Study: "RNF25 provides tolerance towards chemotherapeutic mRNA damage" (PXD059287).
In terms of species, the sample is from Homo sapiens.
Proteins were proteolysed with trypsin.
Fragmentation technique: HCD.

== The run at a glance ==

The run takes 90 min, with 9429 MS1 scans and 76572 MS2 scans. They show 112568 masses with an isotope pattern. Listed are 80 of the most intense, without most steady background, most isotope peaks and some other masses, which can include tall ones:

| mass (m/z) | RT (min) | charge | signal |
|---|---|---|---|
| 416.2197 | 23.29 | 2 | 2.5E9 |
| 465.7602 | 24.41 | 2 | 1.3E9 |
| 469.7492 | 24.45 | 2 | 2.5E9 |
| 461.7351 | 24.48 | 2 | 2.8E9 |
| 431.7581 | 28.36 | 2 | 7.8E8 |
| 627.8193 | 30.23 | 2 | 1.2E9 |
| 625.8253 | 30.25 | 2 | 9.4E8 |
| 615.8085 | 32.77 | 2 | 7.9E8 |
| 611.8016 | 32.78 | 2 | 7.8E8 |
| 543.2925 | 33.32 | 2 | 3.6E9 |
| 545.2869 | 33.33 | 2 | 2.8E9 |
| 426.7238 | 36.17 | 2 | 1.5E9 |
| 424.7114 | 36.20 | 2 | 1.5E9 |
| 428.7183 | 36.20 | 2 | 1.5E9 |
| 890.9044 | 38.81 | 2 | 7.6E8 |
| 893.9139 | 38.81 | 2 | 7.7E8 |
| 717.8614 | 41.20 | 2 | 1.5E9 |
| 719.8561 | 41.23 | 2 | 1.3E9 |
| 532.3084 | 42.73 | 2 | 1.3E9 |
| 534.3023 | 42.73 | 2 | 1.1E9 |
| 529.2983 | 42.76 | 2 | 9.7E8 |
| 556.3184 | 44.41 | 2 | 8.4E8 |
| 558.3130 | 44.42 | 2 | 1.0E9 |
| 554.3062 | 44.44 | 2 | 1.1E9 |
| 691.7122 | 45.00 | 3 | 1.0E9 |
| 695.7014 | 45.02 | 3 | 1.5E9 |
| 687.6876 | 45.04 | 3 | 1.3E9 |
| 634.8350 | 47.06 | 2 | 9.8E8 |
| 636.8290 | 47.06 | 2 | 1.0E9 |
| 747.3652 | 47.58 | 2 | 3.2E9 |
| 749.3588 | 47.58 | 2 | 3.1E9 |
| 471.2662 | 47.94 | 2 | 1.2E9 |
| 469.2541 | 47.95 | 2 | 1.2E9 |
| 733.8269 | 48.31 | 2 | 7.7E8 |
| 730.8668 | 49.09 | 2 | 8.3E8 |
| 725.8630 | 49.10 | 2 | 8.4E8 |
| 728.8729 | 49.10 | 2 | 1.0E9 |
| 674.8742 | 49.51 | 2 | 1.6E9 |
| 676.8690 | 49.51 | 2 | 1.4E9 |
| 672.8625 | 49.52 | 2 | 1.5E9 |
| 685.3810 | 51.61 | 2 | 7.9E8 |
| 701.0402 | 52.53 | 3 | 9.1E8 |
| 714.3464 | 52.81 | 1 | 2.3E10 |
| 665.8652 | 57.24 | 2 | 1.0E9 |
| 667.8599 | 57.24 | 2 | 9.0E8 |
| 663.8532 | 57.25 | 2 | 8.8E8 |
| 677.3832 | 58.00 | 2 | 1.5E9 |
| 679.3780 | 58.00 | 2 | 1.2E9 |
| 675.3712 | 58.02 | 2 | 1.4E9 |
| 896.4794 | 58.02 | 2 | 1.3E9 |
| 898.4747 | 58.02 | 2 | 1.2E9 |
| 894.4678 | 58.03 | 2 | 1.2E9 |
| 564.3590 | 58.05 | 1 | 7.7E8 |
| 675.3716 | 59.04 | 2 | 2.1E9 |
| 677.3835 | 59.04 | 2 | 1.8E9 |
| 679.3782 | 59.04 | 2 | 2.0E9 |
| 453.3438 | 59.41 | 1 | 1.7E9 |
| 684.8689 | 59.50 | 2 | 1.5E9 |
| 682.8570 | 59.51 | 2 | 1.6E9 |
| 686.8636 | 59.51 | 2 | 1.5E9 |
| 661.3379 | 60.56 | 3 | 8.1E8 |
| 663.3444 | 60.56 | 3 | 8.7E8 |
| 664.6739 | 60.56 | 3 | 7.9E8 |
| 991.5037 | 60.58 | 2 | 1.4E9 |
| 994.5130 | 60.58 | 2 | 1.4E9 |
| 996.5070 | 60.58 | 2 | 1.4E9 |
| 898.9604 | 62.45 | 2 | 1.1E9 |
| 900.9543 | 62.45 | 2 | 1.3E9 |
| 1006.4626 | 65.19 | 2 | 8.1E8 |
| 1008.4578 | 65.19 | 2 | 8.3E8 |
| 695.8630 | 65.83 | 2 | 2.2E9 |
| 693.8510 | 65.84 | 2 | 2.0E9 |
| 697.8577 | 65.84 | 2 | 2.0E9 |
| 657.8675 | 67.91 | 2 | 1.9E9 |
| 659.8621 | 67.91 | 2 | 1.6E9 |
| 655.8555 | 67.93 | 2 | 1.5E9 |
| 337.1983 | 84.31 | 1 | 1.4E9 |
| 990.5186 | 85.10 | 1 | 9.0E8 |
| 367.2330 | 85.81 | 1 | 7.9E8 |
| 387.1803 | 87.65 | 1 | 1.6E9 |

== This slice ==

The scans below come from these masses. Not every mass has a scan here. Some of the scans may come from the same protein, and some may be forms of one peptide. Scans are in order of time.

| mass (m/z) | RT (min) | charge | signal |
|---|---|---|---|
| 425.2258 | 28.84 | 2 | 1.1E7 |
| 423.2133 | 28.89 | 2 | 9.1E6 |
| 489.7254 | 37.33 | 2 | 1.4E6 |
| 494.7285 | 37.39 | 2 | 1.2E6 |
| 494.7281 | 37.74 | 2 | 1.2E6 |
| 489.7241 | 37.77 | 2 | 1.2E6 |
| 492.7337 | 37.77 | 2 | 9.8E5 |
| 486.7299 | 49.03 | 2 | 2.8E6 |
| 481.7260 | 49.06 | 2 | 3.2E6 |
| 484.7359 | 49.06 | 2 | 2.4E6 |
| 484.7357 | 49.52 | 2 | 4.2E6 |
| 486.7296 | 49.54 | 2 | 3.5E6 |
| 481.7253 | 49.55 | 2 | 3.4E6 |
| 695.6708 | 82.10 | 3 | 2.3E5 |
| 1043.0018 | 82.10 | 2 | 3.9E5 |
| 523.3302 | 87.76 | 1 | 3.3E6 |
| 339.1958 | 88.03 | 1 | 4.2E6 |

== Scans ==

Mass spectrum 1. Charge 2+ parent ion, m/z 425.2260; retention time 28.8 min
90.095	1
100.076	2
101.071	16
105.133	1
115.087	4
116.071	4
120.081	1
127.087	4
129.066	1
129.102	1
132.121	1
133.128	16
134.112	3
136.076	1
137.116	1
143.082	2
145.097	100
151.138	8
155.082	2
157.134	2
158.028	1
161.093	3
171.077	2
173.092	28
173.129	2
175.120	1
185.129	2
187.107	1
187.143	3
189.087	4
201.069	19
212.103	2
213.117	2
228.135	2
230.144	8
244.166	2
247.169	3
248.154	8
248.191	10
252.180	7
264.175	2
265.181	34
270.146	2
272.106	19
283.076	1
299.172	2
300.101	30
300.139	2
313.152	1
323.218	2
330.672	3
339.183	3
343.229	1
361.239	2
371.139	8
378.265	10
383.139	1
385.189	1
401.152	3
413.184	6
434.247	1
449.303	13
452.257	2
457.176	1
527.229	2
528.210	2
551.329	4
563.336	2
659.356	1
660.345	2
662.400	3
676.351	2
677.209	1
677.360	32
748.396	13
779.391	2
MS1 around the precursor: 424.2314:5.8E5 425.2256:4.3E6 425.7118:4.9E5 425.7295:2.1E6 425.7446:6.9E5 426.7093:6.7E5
Peak assignments:
  151.138 y1 +K[+4.0251]
  265.181 y2 +N
  378.265 y3 +I
  449.303 y4 +A
  677.360 y5 +C[+125.0477]
  339.183 y5^2
  748.396 y6 +A
  173.092 b2 +TA
  401.152 b3 +C[+125.0477]
  133.128 y1-18
  134.112 y1-17
  247.169 y2-18
  248.154 y2-17
  361.239 y3-17
  330.672 y5-17^2
  155.082 b2-18
  383.139 b3-18
  145.097 a2
  157.134 internal AI-28
  185.129 internal AI
  228.135 internal IN
  272.106 internal AC[+125.0477]-28
  299.172 internal AIN
  300.101 internal AC[+125.0477]
  371.139 internal AC[+125.0477]A
  413.184 internal C[+125.0477]AI
  527.229 internal C[+125.0477]AIN
Suggested sequence: TAC[+125.0477]AINK[+4.0251] (prob. 90%)
From: Protein FAM98A (FAM98A, Q8NCA5) (or a close relative)

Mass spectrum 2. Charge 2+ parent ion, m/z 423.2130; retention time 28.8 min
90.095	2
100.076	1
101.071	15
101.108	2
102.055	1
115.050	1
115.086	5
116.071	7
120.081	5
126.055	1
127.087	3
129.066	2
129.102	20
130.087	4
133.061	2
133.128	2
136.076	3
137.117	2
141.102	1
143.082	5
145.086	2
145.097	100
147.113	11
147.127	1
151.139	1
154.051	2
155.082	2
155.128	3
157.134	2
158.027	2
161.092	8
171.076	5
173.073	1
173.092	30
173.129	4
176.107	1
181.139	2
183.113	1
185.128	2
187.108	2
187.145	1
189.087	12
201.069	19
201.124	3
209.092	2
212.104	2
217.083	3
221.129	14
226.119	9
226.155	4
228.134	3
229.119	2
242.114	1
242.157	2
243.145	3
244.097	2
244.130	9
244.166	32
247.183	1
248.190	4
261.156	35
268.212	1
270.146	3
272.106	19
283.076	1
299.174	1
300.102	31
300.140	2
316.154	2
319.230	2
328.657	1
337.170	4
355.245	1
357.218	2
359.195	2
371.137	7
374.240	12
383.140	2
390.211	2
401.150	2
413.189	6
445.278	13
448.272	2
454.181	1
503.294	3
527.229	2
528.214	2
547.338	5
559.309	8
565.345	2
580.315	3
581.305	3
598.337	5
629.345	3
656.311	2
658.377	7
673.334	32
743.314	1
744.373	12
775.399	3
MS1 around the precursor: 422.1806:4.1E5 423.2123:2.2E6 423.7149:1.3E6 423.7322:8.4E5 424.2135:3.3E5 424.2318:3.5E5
Relative to scan 1, this peptide measures about 4.03 Da lighter. The peaks in common include that scan's b2 and b3. Moved by the same mass: that scan's y1 to 147.113, y2 to 261.156, y3 to 374.240, y4 to 445.278, y5 to 673.334.
Peak assignments:
  147.113 y1 +K
  261.156 y2 +N
  374.240 y3 +I
  445.278 y4 +A
  673.334 y5 +C[+125.0477]
  337.170 y5^2
  744.373 y6 +A
  173.092 b2 +TA
  401.150 b3 +C[+125.0477]
  129.102 y1-18
  130.087 y1-17
  243.145 y2-18
  244.130 y2-17
  357.218 y3-17
  656.311 y5-17
  328.657 y5-17^2
  155.082 b2-18
  383.140 b3-18
  454.181 b4-18
  145.097 a2
  157.134 internal AI-28
  185.128 internal AI
  228.134 internal IN
  272.106 internal AC[+125.0477]-28
  299.174 internal AIN
  300.102 internal AC[+125.0477]
  371.137 internal AC[+125.0477]A
  413.189 internal C[+125.0477]AI
  527.229 internal C[+125.0477]AIN
  101.108 imm(K)
Suggested sequence: TAC[+125.0477]AINK (prob. 90%)
From: Protein FAM98A (FAM98A, Q8NCA5) (or a close relative)

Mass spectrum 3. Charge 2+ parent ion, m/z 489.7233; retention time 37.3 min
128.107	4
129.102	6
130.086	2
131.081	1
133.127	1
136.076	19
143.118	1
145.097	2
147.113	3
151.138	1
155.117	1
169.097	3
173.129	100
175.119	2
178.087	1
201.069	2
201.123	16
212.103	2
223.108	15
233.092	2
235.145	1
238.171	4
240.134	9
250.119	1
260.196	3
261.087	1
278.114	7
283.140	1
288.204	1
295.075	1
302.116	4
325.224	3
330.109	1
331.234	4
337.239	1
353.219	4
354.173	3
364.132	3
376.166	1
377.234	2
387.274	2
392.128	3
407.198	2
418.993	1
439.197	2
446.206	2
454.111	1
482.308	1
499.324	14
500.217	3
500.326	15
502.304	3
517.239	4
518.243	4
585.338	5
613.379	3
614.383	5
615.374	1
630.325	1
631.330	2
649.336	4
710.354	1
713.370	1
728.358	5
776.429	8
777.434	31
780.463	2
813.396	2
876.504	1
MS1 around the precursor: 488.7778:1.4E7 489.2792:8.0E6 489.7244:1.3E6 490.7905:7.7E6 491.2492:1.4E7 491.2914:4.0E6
Peak assignments:
  175.119 y1 +R
  288.204 y2 +L
  387.274 y3 +V
  502.304 y4 +D
  649.336 y5 +M[+15.9949]
  439.197 y6^2 +C[+125.0477]
  330.109 b2 +TC[+125.0477]
  585.338 y5-64
  631.330 y5-18
  813.396 y6-64
  407.198 y6-64^2
  302.116 a2
Suggested sequence: TC[+125.0477]M[+15.9949]DVLR (prob. 90%)
From: Kinesin-like protein KIF23 (KIF23, Q02241)

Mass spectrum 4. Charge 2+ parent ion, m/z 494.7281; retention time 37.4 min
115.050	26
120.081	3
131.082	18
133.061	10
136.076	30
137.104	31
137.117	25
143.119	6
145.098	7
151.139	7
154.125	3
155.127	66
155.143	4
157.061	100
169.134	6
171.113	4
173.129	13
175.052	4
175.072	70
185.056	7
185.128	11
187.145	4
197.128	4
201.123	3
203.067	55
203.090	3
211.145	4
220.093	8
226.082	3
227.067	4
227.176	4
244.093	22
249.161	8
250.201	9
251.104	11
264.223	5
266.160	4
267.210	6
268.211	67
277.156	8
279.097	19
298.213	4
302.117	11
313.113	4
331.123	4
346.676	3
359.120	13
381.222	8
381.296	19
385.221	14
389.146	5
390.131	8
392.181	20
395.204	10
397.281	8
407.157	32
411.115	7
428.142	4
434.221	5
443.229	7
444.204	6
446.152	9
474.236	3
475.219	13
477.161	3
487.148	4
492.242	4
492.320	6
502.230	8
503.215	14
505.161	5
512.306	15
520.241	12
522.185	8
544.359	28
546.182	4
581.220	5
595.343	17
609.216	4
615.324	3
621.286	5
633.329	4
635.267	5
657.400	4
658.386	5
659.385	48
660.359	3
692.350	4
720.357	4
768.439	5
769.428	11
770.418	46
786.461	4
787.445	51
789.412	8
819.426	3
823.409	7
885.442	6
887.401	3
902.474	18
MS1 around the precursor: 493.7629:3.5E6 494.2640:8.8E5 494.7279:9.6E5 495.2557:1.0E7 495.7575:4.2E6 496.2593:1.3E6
Against scan 3, the neutral mass is about 10.01 Da heavier. Moved by the same mass, divided by the ion's charge: that scan's y1 to 185.128, y2 to 298.213, y3 to 397.281, y4 to 512.306, y6^2 to 444.204.
Peak assignments:
  185.128 y1 +R[+10.0083]
  298.213 y2 +L
  397.281 y3 +V
  512.306 y4 +D
  887.401 y6 +C[+125.0477]M[+15.9949]
  444.204 y6^2
  595.343 y5-64
  302.117 a2
Suggested sequence: TC[+125.0477]M[+15.9949]DVLR[+10.0083] (prob. 70%)
From: Kinesin-like protein KIF23 (KIF23, Q02241), if the peptide is right

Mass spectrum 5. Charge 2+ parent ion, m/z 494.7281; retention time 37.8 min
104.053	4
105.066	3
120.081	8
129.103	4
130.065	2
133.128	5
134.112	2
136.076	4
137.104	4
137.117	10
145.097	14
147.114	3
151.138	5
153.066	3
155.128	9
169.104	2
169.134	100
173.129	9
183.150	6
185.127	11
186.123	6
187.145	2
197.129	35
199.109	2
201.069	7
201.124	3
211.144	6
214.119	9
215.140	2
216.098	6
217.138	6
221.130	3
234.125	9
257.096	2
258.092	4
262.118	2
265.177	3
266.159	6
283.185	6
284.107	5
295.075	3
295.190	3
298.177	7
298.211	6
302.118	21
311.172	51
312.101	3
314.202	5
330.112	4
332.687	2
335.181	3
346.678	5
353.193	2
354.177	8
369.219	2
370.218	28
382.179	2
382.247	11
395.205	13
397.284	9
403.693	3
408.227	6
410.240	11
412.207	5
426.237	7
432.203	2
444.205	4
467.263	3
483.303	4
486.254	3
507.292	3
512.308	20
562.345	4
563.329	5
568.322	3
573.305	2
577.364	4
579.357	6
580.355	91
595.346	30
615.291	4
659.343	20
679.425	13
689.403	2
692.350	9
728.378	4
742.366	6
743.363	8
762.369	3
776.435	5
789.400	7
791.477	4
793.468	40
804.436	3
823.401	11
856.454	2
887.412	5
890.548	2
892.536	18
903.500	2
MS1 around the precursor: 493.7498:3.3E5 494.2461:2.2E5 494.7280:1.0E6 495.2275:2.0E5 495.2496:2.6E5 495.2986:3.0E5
Compared with scan 3, the neutral mass is about 10.01 Da heavier. Recurring here: scan 3's b2. Moved by the same mass: scan 3's y1 to 185.127, y2 to 298.211, y3 to 397.284, y4 to 512.308, y5 to 659.343.
Peak assignments:
  185.127 y1 +R[+10.0083]
  298.211 y2 +L
  397.284 y3 +V
  512.308 y4 +D
  659.343 y5 +M[+15.9949]
  444.205 y6^2 +C[+125.0477]
  330.112 b2 +TC[+125.0477]
  595.346 y5-64
  823.401 y6-64
  412.207 y6-64^2
  312.101 b2-18
  302.118 a2
  104.053 imm(M)
Suggested sequence: TC[+125.0477]M[+15.9949]DVLR[+10.0083] (prob. 90%)
From: Kinesin-like protein KIF23 (KIF23, Q02241)

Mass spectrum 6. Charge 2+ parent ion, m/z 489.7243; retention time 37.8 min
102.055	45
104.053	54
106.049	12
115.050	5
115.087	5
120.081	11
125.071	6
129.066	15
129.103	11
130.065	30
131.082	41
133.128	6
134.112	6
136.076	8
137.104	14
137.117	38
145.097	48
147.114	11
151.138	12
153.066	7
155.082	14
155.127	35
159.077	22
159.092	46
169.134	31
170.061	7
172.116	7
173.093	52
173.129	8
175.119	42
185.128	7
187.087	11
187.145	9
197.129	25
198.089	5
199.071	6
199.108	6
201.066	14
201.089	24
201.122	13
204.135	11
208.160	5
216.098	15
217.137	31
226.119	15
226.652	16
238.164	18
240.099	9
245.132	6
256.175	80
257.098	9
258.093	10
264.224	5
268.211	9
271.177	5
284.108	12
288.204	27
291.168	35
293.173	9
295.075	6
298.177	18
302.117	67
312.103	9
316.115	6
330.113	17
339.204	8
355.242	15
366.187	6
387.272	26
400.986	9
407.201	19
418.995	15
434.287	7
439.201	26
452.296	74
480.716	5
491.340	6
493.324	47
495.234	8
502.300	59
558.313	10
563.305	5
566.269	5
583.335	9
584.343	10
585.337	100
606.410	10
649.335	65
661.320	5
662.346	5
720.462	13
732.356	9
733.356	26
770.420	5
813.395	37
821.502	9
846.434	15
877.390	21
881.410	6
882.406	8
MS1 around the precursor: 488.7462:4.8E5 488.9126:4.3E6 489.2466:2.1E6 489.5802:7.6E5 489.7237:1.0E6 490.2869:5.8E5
The same precursor as scan 3 and at about the same time. Shared peaks include scan 3's b2, y1, y2, y3, y4, y5 and y6^2.
Peak assignments:
  175.119 y1 +R
  288.204 y2 +L
  387.272 y3 +V
  502.300 y4 +D
  649.335 y5 +M[+15.9949]
  877.390 y6 +C[+125.0477]
  439.201 y6^2
  330.113 b2 +TC[+125.0477]
  271.177 y2-17
  585.337 y5-64
  813.395 y6-64
  407.201 y6-64^2
  312.103 b2-18
  302.117 a2
  480.716 parent-18^2
  104.053 imm(M)
Suggested sequence: TC[+125.0477]M[+15.9949]DVLR (prob. 90%)
From: Kinesin-like protein KIF23 (KIF23, Q02241)

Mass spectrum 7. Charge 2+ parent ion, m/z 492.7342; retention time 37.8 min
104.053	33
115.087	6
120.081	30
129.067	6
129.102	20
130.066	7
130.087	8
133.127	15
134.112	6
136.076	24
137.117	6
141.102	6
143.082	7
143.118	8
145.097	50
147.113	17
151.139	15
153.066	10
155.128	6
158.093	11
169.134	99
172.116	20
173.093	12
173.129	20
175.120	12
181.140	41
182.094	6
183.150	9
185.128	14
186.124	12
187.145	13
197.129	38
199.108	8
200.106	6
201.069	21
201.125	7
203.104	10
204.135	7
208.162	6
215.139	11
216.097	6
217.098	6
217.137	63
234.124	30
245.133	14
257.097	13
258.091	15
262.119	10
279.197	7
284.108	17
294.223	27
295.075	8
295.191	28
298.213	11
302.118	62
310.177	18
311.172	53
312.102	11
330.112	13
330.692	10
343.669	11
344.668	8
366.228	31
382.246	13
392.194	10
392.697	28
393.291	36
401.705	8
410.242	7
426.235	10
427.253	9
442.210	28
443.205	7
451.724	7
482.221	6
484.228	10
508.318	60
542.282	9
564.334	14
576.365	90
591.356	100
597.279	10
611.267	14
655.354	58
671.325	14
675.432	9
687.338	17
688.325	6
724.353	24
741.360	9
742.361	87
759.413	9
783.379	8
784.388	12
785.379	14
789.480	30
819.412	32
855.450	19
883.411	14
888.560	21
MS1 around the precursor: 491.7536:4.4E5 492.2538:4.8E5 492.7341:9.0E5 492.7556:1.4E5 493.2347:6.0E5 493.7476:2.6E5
Relative to scan 6, the neutral mass is about 6.02 Da heavier. The peaks in common include that scan's b2. Moved by the same mass: scan 6's y1 to 181.140, y2 to 294.223, y3 to 393.291, y4 to 508.318, y5 to 655.354.
Peak assignments:
  181.140 y1 +R[+6.0201]
  294.223 y2 +L
  393.291 y3 +V
  508.318 y4 +D
  655.354 y5 +M[+15.9949]
  883.411 y6 +C[+125.0477]
  442.210 y6^2
  330.112 b2 +TC[+125.0477]
  591.356 y5-64
  819.412 y6-64
  312.102 b2-18
  302.118 a2
  104.053 imm(M)
Suggested sequence: TC[+125.0477]M[+15.9949]DVLR[+6.0201] (prob. 90%)
From: Kinesin-like protein KIF23 (KIF23, Q02241)

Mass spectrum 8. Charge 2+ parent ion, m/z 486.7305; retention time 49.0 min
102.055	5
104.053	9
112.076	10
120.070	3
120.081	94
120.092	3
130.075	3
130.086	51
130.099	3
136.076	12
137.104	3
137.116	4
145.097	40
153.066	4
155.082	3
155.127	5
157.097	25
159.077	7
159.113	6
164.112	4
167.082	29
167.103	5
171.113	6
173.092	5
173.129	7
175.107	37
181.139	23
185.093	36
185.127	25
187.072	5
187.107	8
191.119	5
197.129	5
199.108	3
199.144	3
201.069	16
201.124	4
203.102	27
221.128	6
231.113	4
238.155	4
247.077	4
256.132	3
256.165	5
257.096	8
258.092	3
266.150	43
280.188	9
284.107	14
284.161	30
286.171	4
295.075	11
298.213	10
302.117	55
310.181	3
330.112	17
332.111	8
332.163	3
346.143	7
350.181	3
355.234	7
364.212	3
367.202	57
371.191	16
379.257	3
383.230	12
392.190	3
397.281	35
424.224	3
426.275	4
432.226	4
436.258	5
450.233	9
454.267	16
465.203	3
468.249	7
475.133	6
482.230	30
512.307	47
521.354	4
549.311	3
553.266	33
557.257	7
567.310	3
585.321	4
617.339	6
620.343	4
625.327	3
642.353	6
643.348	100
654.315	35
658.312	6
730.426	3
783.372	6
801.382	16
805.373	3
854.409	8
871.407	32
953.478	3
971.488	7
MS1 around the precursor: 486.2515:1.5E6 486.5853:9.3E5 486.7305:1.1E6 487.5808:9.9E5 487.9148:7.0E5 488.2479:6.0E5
Against scan 5, this peptide measures about 16.00 Da lighter. Shared peaks include scan 5's b2, y1, y2, y3 and y4. Shifted by that mass: scan 5's y5 to 643.348.
Peak assignments:
  185.127 y1 +R[+10.0083]
  298.213 y2 +L
  397.281 y3 +V
  512.307 y4 +D
  643.348 y5 +M
  871.407 y6 +C[+125.0477]
  330.112 b2 +TC[+125.0477]
  302.117 a2
  346.143 internal MDV
  475.133 internal C[+125.0477]MD
  104.053 imm(M)
Suggested sequence: TC[+125.0477]MDVLR[+10.0083] (prob. 90%)
From: Kinesin-like protein KIF23 (KIF23, Q02241)

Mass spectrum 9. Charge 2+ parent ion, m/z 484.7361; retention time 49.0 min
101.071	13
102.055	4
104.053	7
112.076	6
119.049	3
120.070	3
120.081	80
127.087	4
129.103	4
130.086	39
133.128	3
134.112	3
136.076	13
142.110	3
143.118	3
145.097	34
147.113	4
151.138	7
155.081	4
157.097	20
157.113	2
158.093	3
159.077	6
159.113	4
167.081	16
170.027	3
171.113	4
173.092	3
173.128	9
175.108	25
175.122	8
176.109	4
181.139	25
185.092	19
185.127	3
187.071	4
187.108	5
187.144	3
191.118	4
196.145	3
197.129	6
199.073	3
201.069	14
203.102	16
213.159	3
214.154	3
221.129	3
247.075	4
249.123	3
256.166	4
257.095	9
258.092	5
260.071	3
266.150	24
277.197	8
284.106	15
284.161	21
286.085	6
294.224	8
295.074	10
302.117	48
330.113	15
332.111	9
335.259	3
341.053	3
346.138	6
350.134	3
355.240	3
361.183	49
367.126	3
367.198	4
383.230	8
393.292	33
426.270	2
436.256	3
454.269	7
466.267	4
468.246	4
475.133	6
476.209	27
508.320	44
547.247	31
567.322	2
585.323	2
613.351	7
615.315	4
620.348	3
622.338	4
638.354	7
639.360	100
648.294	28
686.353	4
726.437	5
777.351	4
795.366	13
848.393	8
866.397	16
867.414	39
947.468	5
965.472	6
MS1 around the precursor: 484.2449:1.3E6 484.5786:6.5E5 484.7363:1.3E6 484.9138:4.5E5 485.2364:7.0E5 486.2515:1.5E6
Relative to scan 7, this peptide measures about 16.00 Da lighter. The peaks in common include scan 7's b2, y1, y2, y3 and y4. Moved by the same mass: that scan's y5 to 639.360, y6 to 867.414.
Peak assignments:
  181.139 y1 +R[+6.0201]
  294.224 y2 +L
  393.292 y3 +V
  508.320 y4 +D
  639.360 y5 +M
  867.414 y6 +C[+125.0477]
  330.113 b2 +TC[+125.0477]
  277.197 y2-17
  622.338 y5-17
  302.117 a2
  475.133 internal C[+125.0477]MD
  104.053 imm(M)
Suggested sequence: TC[+125.0477]MDVLR[+6.0201] (prob. 90%)
From: Kinesin-like protein KIF23 (KIF23, Q02241)

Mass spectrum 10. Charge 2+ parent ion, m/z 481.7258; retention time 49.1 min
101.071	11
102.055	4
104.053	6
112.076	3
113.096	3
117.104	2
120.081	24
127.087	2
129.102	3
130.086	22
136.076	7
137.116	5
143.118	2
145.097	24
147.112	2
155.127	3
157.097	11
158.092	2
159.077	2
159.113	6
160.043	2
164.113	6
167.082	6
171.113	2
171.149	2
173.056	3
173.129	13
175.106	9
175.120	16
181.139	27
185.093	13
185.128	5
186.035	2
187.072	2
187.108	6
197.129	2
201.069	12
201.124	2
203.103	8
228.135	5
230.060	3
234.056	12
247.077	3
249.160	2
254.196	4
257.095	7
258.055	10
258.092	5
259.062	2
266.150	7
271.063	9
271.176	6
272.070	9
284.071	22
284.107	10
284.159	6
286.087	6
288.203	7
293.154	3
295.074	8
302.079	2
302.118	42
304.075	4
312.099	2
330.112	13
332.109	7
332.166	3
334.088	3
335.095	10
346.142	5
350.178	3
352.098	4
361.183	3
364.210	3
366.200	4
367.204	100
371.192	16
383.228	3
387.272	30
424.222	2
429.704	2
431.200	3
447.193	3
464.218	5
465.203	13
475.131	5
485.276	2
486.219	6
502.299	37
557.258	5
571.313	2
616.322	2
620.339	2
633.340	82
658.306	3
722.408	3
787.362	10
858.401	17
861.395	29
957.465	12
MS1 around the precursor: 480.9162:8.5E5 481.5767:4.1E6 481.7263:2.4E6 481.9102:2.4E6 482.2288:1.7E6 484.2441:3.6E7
Against scan 9, the neutral mass is about 6.02 Da lighter. Recurring here: that scan's b2. Shifted by that mass: scan 9's y1 to 175.120, y2 to 288.203, y3 to 387.272, y4 to 502.299, y5 to 633.340.
Peak assignments:
  175.120 y1 +R
  288.203 y2 +L
  387.272 y3 +V
  502.299 y4 +D
  633.340 y5 +M
  861.395 y6 +C[+125.0477]
  431.200 y6^2
  330.112 b2 +TC[+125.0477]
  158.092 y1-17
  271.176 y2-17
  485.276 y4-17
  312.099 b2-18
  302.118 a2
  346.142 internal MDV
  475.131 internal C[+125.0477]MD
  104.053 imm(M)
Suggested sequence: TC[+125.0477]MDVLR (prob. 90%)
From: Kinesin-like protein KIF23 (KIF23, Q02241)

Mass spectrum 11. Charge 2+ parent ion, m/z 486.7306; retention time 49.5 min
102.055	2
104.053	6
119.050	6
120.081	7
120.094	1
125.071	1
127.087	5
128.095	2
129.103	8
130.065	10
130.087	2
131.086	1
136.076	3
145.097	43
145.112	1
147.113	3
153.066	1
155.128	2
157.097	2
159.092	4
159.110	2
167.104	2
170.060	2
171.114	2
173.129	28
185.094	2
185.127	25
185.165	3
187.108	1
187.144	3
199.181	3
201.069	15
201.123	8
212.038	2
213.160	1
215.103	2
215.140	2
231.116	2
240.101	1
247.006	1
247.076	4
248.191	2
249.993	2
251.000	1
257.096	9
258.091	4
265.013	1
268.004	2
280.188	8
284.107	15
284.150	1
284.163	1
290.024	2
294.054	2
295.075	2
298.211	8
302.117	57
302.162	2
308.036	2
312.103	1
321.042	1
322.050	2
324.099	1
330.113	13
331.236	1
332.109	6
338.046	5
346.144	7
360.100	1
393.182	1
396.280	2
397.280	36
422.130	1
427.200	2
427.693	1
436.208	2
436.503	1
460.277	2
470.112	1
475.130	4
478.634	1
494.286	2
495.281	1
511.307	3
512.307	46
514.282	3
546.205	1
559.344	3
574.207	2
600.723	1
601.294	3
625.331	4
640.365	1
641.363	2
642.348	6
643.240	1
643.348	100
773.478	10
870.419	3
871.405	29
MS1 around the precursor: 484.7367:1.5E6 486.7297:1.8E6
Same precursor as scan 8. The peaks in common include scan 8's b2, y1, y2, y3, y4, y5 and y6.
Peak assignments:
  185.127 y1 +R[+10.0083]
  298.211 y2 +L
  397.280 y3 +V
  512.307 y4 +D
  643.348 y5 +M
  871.405 y6 +C[+125.0477]
  436.208 y6^2
  330.113 b2 +TC[+125.0477]
  495.281 y4-17
  625.331 y5-18
  427.200 y6-18^2
  427.693 y6-17^2
  312.103 b2-18
  302.117 a2
  185.165 internal VL-28
  187.108 internal DV-28
  213.160 internal VL
  215.103 internal DV
  247.076 internal MD
  346.144 internal MDV
  475.130 internal C[+125.0477]MD
  104.053 imm(M)
Suggested sequence: TC[+125.0477]MDVLR[+10.0083] (prob. 90%)
From: Kinesin-like protein KIF23 (KIF23, Q02241)

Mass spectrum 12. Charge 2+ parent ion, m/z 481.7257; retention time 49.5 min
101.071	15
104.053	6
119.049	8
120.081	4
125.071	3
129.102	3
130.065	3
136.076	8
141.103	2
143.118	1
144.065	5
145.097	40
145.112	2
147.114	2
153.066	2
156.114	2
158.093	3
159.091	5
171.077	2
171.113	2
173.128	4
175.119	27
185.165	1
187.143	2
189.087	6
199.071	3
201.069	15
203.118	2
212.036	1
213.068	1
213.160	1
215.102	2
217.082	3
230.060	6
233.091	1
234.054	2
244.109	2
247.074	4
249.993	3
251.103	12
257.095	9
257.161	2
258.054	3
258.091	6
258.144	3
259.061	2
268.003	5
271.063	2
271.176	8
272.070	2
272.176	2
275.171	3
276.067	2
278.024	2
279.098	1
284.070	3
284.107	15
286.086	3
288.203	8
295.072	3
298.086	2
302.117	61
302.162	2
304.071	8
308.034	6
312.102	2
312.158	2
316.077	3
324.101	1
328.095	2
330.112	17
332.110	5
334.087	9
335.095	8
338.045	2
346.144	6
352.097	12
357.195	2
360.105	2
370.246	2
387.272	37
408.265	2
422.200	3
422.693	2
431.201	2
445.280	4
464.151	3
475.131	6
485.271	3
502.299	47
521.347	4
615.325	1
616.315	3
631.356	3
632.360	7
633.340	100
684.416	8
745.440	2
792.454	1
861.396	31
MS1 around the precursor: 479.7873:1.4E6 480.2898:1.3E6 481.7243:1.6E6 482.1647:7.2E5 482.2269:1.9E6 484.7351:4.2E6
The same precursor as scan 10 and at about the same time. The peaks in common include that scan's b2, y1, y2, y3, y4, y5, y6 and y6^2.
Peak assignments:
  175.119 y1 +R
  288.203 y2 +L
  387.272 y3 +V
  502.299 y4 +D
  633.340 y5 +M
  861.396 y6 +C[+125.0477]
  431.201 y6^2
  330.112 b2 +TC[+125.0477]
  158.093 y1-17
  271.176 y2-17
  370.246 y3-17
  485.271 y4-17
  615.325 y5-18
  616.315 y5-17
  422.200 y6-18^2
  422.693 y6-17^2
  312.102 b2-18
  302.117 a2
  185.165 internal VL-28
  213.160 internal VL
  215.102 internal DV
  247.074 internal MD
  332.110 internal C[+125.0477]M-28
  346.144 internal MDV
  360.105 internal C[+125.0477]M
  475.131 internal C[+125.0477]MD
  104.053 imm(M)
Suggested sequence: TC[+125.0477]MDVLR (prob. 90%)
From: Kinesin-like protein KIF23 (KIF23, Q02241)

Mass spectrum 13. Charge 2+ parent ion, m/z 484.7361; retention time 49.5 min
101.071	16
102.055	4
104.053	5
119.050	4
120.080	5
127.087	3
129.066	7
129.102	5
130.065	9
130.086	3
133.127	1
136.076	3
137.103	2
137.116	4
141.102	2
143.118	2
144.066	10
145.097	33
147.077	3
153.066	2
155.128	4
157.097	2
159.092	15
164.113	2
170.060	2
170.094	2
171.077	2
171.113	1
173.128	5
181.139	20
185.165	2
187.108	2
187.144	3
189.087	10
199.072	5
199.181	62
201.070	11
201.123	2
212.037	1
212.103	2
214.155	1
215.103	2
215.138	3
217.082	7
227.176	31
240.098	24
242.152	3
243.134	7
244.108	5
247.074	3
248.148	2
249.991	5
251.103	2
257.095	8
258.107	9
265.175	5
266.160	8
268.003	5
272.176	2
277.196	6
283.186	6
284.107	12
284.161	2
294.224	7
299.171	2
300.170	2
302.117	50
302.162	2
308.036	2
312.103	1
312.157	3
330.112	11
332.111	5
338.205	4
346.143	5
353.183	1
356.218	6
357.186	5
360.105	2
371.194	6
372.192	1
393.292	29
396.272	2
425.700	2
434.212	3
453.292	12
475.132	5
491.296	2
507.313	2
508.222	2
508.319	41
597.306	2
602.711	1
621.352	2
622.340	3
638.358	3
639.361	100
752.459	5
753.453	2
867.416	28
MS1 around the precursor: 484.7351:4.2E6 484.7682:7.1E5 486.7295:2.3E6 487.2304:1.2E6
Same precursor as scan 9. Recurring here: scan 9's b2, y1, y2, y3, y4, y5 and y6.
Peak assignments:
  181.139 y1 +R[+6.0201]
  294.224 y2 +L
  393.292 y3 +V
  508.319 y4 +D
  639.361 y5 +M
  867.416 y6 +C[+125.0477]
  434.212 y6^2
  330.112 b2 +TC[+125.0477]
  164.113 y1-17
  277.196 y2-17
  491.296 y4-17
  621.352 y5-18
  622.340 y5-17
  425.700 y6-17^2
  312.103 b2-18
  302.117 a2
  346.143 internal MDV
  475.132 internal C[+125.0477]MD
  104.053 imm(M)
Suggested sequence: TC[+125.0477]MDVLR[+6.0201] (prob. 90%)
From: Kinesin-like protein KIF23 (KIF23, Q02241)

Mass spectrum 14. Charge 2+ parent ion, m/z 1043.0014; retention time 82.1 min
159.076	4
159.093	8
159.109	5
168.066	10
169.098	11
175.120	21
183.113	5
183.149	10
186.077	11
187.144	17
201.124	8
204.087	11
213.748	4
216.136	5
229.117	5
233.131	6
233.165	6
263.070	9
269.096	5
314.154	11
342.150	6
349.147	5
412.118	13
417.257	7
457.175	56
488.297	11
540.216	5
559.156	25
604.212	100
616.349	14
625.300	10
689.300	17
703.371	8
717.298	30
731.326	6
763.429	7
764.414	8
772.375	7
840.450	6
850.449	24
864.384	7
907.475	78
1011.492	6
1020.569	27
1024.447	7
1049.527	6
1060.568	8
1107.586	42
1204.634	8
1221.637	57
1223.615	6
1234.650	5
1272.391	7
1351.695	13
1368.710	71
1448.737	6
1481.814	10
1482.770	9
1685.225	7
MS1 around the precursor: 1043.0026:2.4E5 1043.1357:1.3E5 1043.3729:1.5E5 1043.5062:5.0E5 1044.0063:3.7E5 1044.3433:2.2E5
Peak assignments:
  175.120 y1 +R
  417.257 y2 +K[+114.0429]
  488.297 y3 +A
  616.349 y4 +Q
  763.429 y5 +F
  850.449 y6 +S
  907.475 y7 +G
  1020.569 y8 +I
  1107.586 y9 +S
  1221.637 y10 +N
  1368.710 y11 +F
  1481.814 y12 +I
  342.150 b2 +C[+125.0477]L
  457.175 b3 +D
  604.212 b4 +M[+15.9949]
  717.298 b5 +I
  1351.695 y11-17
  540.216 b4-64
  314.154 a2
  689.300 a5
  183.113 internal SI-18
  201.124 internal SI
  229.117 internal LD
  263.070 internal DM[+15.9949]
Suggested sequence: C[+125.0477]LDM[+15.9949]IFNSIGSFQAK[+114.0429]R (prob. 90%)
From: Kinesin-like protein KIF23 (KIF23, Q02241)

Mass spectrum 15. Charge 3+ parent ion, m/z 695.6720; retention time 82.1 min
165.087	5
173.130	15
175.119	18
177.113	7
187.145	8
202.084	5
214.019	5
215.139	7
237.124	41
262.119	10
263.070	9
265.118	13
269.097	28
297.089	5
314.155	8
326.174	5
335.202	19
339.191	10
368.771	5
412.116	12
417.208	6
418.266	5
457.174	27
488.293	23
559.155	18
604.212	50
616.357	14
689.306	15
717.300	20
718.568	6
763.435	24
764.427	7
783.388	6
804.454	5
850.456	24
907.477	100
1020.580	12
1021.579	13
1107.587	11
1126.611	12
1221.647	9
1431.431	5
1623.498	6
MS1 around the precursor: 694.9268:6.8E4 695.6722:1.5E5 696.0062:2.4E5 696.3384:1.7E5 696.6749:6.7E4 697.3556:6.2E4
Same neutral mass as scan 14, in a different charge state and at about the same time. Shared peaks include scan 14's y1, y3, y4, y5, y6, y7, y9 and y10.
Peak assignments:
  175.119 y1 +R
  488.293 y3 +AK[+114.0429]
  616.357 y4 +Q
  763.435 y5 +F
  850.456 y6 +S
  907.477 y7 +G
  1107.587 y9 +SI
  1221.647 y10 +N
  457.174 b3 +C[+125.0477]LD
  604.212 b4 +M[+15.9949]
  717.300 b5 +I
  314.155 a2
  689.306 a5
  202.084 internal NS
  262.119 internal FN
  263.070 internal DM[+15.9949]
Suggested sequence: C[+125.0477]LDM[+15.9949]IFNSIGSFQAK[+114.0429]R (prob. 90%)
From: Kinesin-like protein KIF23 (KIF23, Q02241)

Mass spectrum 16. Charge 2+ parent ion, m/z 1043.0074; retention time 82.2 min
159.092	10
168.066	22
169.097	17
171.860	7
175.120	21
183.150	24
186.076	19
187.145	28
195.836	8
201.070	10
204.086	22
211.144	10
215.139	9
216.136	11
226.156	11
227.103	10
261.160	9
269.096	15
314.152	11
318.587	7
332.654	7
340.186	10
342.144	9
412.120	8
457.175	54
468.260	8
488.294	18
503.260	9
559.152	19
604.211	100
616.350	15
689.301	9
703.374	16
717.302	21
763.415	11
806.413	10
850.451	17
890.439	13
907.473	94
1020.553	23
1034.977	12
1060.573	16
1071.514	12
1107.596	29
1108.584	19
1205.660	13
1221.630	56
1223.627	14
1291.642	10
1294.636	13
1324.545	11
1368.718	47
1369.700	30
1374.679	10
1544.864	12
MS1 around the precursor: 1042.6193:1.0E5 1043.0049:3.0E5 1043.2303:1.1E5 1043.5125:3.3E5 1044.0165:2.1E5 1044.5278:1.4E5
Same neutral mass as scan 15, at another charge and at about the same time. Shared peaks include scan 15's b5, y1, y3, y4, y6, y7, y9 and y10.
Peak assignments:
  175.120 y1 +R
  488.294 y3 +AK[+114.0429]
  616.350 y4 +Q
  763.415 y5 +F
  850.451 y6 +S
  907.473 y7 +G
  1020.553 y8 +I
  1107.596 y9 +S
  1221.630 y10 +N
  1368.718 y11 +F
  342.144 b2 +C[+125.0477]L
  457.175 b3 +D
  604.211 b4 +M[+15.9949]
  717.302 b5 +I
  890.439 y7-17
  806.413 y13-17^2
  201.070 a1
  314.152 a2
  689.301 a5
  261.160 internal IF
Suggested sequence: C[+125.0477]LDM[+15.9949]IFNSIGSFQAK[+114.0429]R (prob. 90%)
From: Kinesin-like protein KIF23 (KIF23, Q02241)

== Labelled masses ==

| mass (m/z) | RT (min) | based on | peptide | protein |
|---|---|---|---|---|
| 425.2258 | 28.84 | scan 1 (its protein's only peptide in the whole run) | TAC[+125.0477]AINK[+4.0251] | FAM98A (or a close relative) (rests on one peptide) |
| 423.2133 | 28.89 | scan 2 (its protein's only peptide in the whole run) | TAC[+125.0477]AINK | FAM98A (or a close relative) (rests on one peptide) |
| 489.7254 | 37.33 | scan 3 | TC[+125.0477]M[+15.9949]DVLR | KIF23 |
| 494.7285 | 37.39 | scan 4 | TC[+125.0477]M[+15.9949]DVLR[+10.0083] (uncertain) | KIF23, if the peptide is right |
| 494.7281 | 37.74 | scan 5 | TC[+125.0477]M[+15.9949]DVLR[+10.0083] | KIF23 |
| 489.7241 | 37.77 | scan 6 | TC[+125.0477]M[+15.9949]DVLR | KIF23 |
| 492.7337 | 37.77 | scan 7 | TC[+125.0477]M[+15.9949]DVLR[+6.0201] | KIF23 |
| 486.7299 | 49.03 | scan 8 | TC[+125.0477]MDVLR[+10.0083] | KIF23 |
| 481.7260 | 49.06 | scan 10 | TC[+125.0477]MDVLR | KIF23 |
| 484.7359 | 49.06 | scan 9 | TC[+125.0477]MDVLR[+6.0201] | KIF23 |
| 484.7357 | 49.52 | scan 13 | TC[+125.0477]MDVLR[+6.0201] | KIF23 |
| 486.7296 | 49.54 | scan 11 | TC[+125.0477]MDVLR[+10.0083] | KIF23 |
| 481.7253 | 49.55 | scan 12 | TC[+125.0477]MDVLR | KIF23 |
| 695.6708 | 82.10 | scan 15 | C[+125.0477]LDM[+15.9949]IFNSIGSFQAK[+114.0429]R | KIF23 |
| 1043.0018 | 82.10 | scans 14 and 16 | C[+125.0477]LDM[+15.9949]IFNSIGSFQAK[+114.0429]R | KIF23 |
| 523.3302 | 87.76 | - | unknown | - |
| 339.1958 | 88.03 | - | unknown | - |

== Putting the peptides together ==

- Scans 3, 5, 6, 7, 8, 9, 10, 11, 12, 13, 14, 15 and 16: 2 peptides of Kinesin-like protein KIF23 (KIF23, Q02241). These scans cover residues 135-150 and 369-375 of its 960 residues. Scan 4 may belong here too.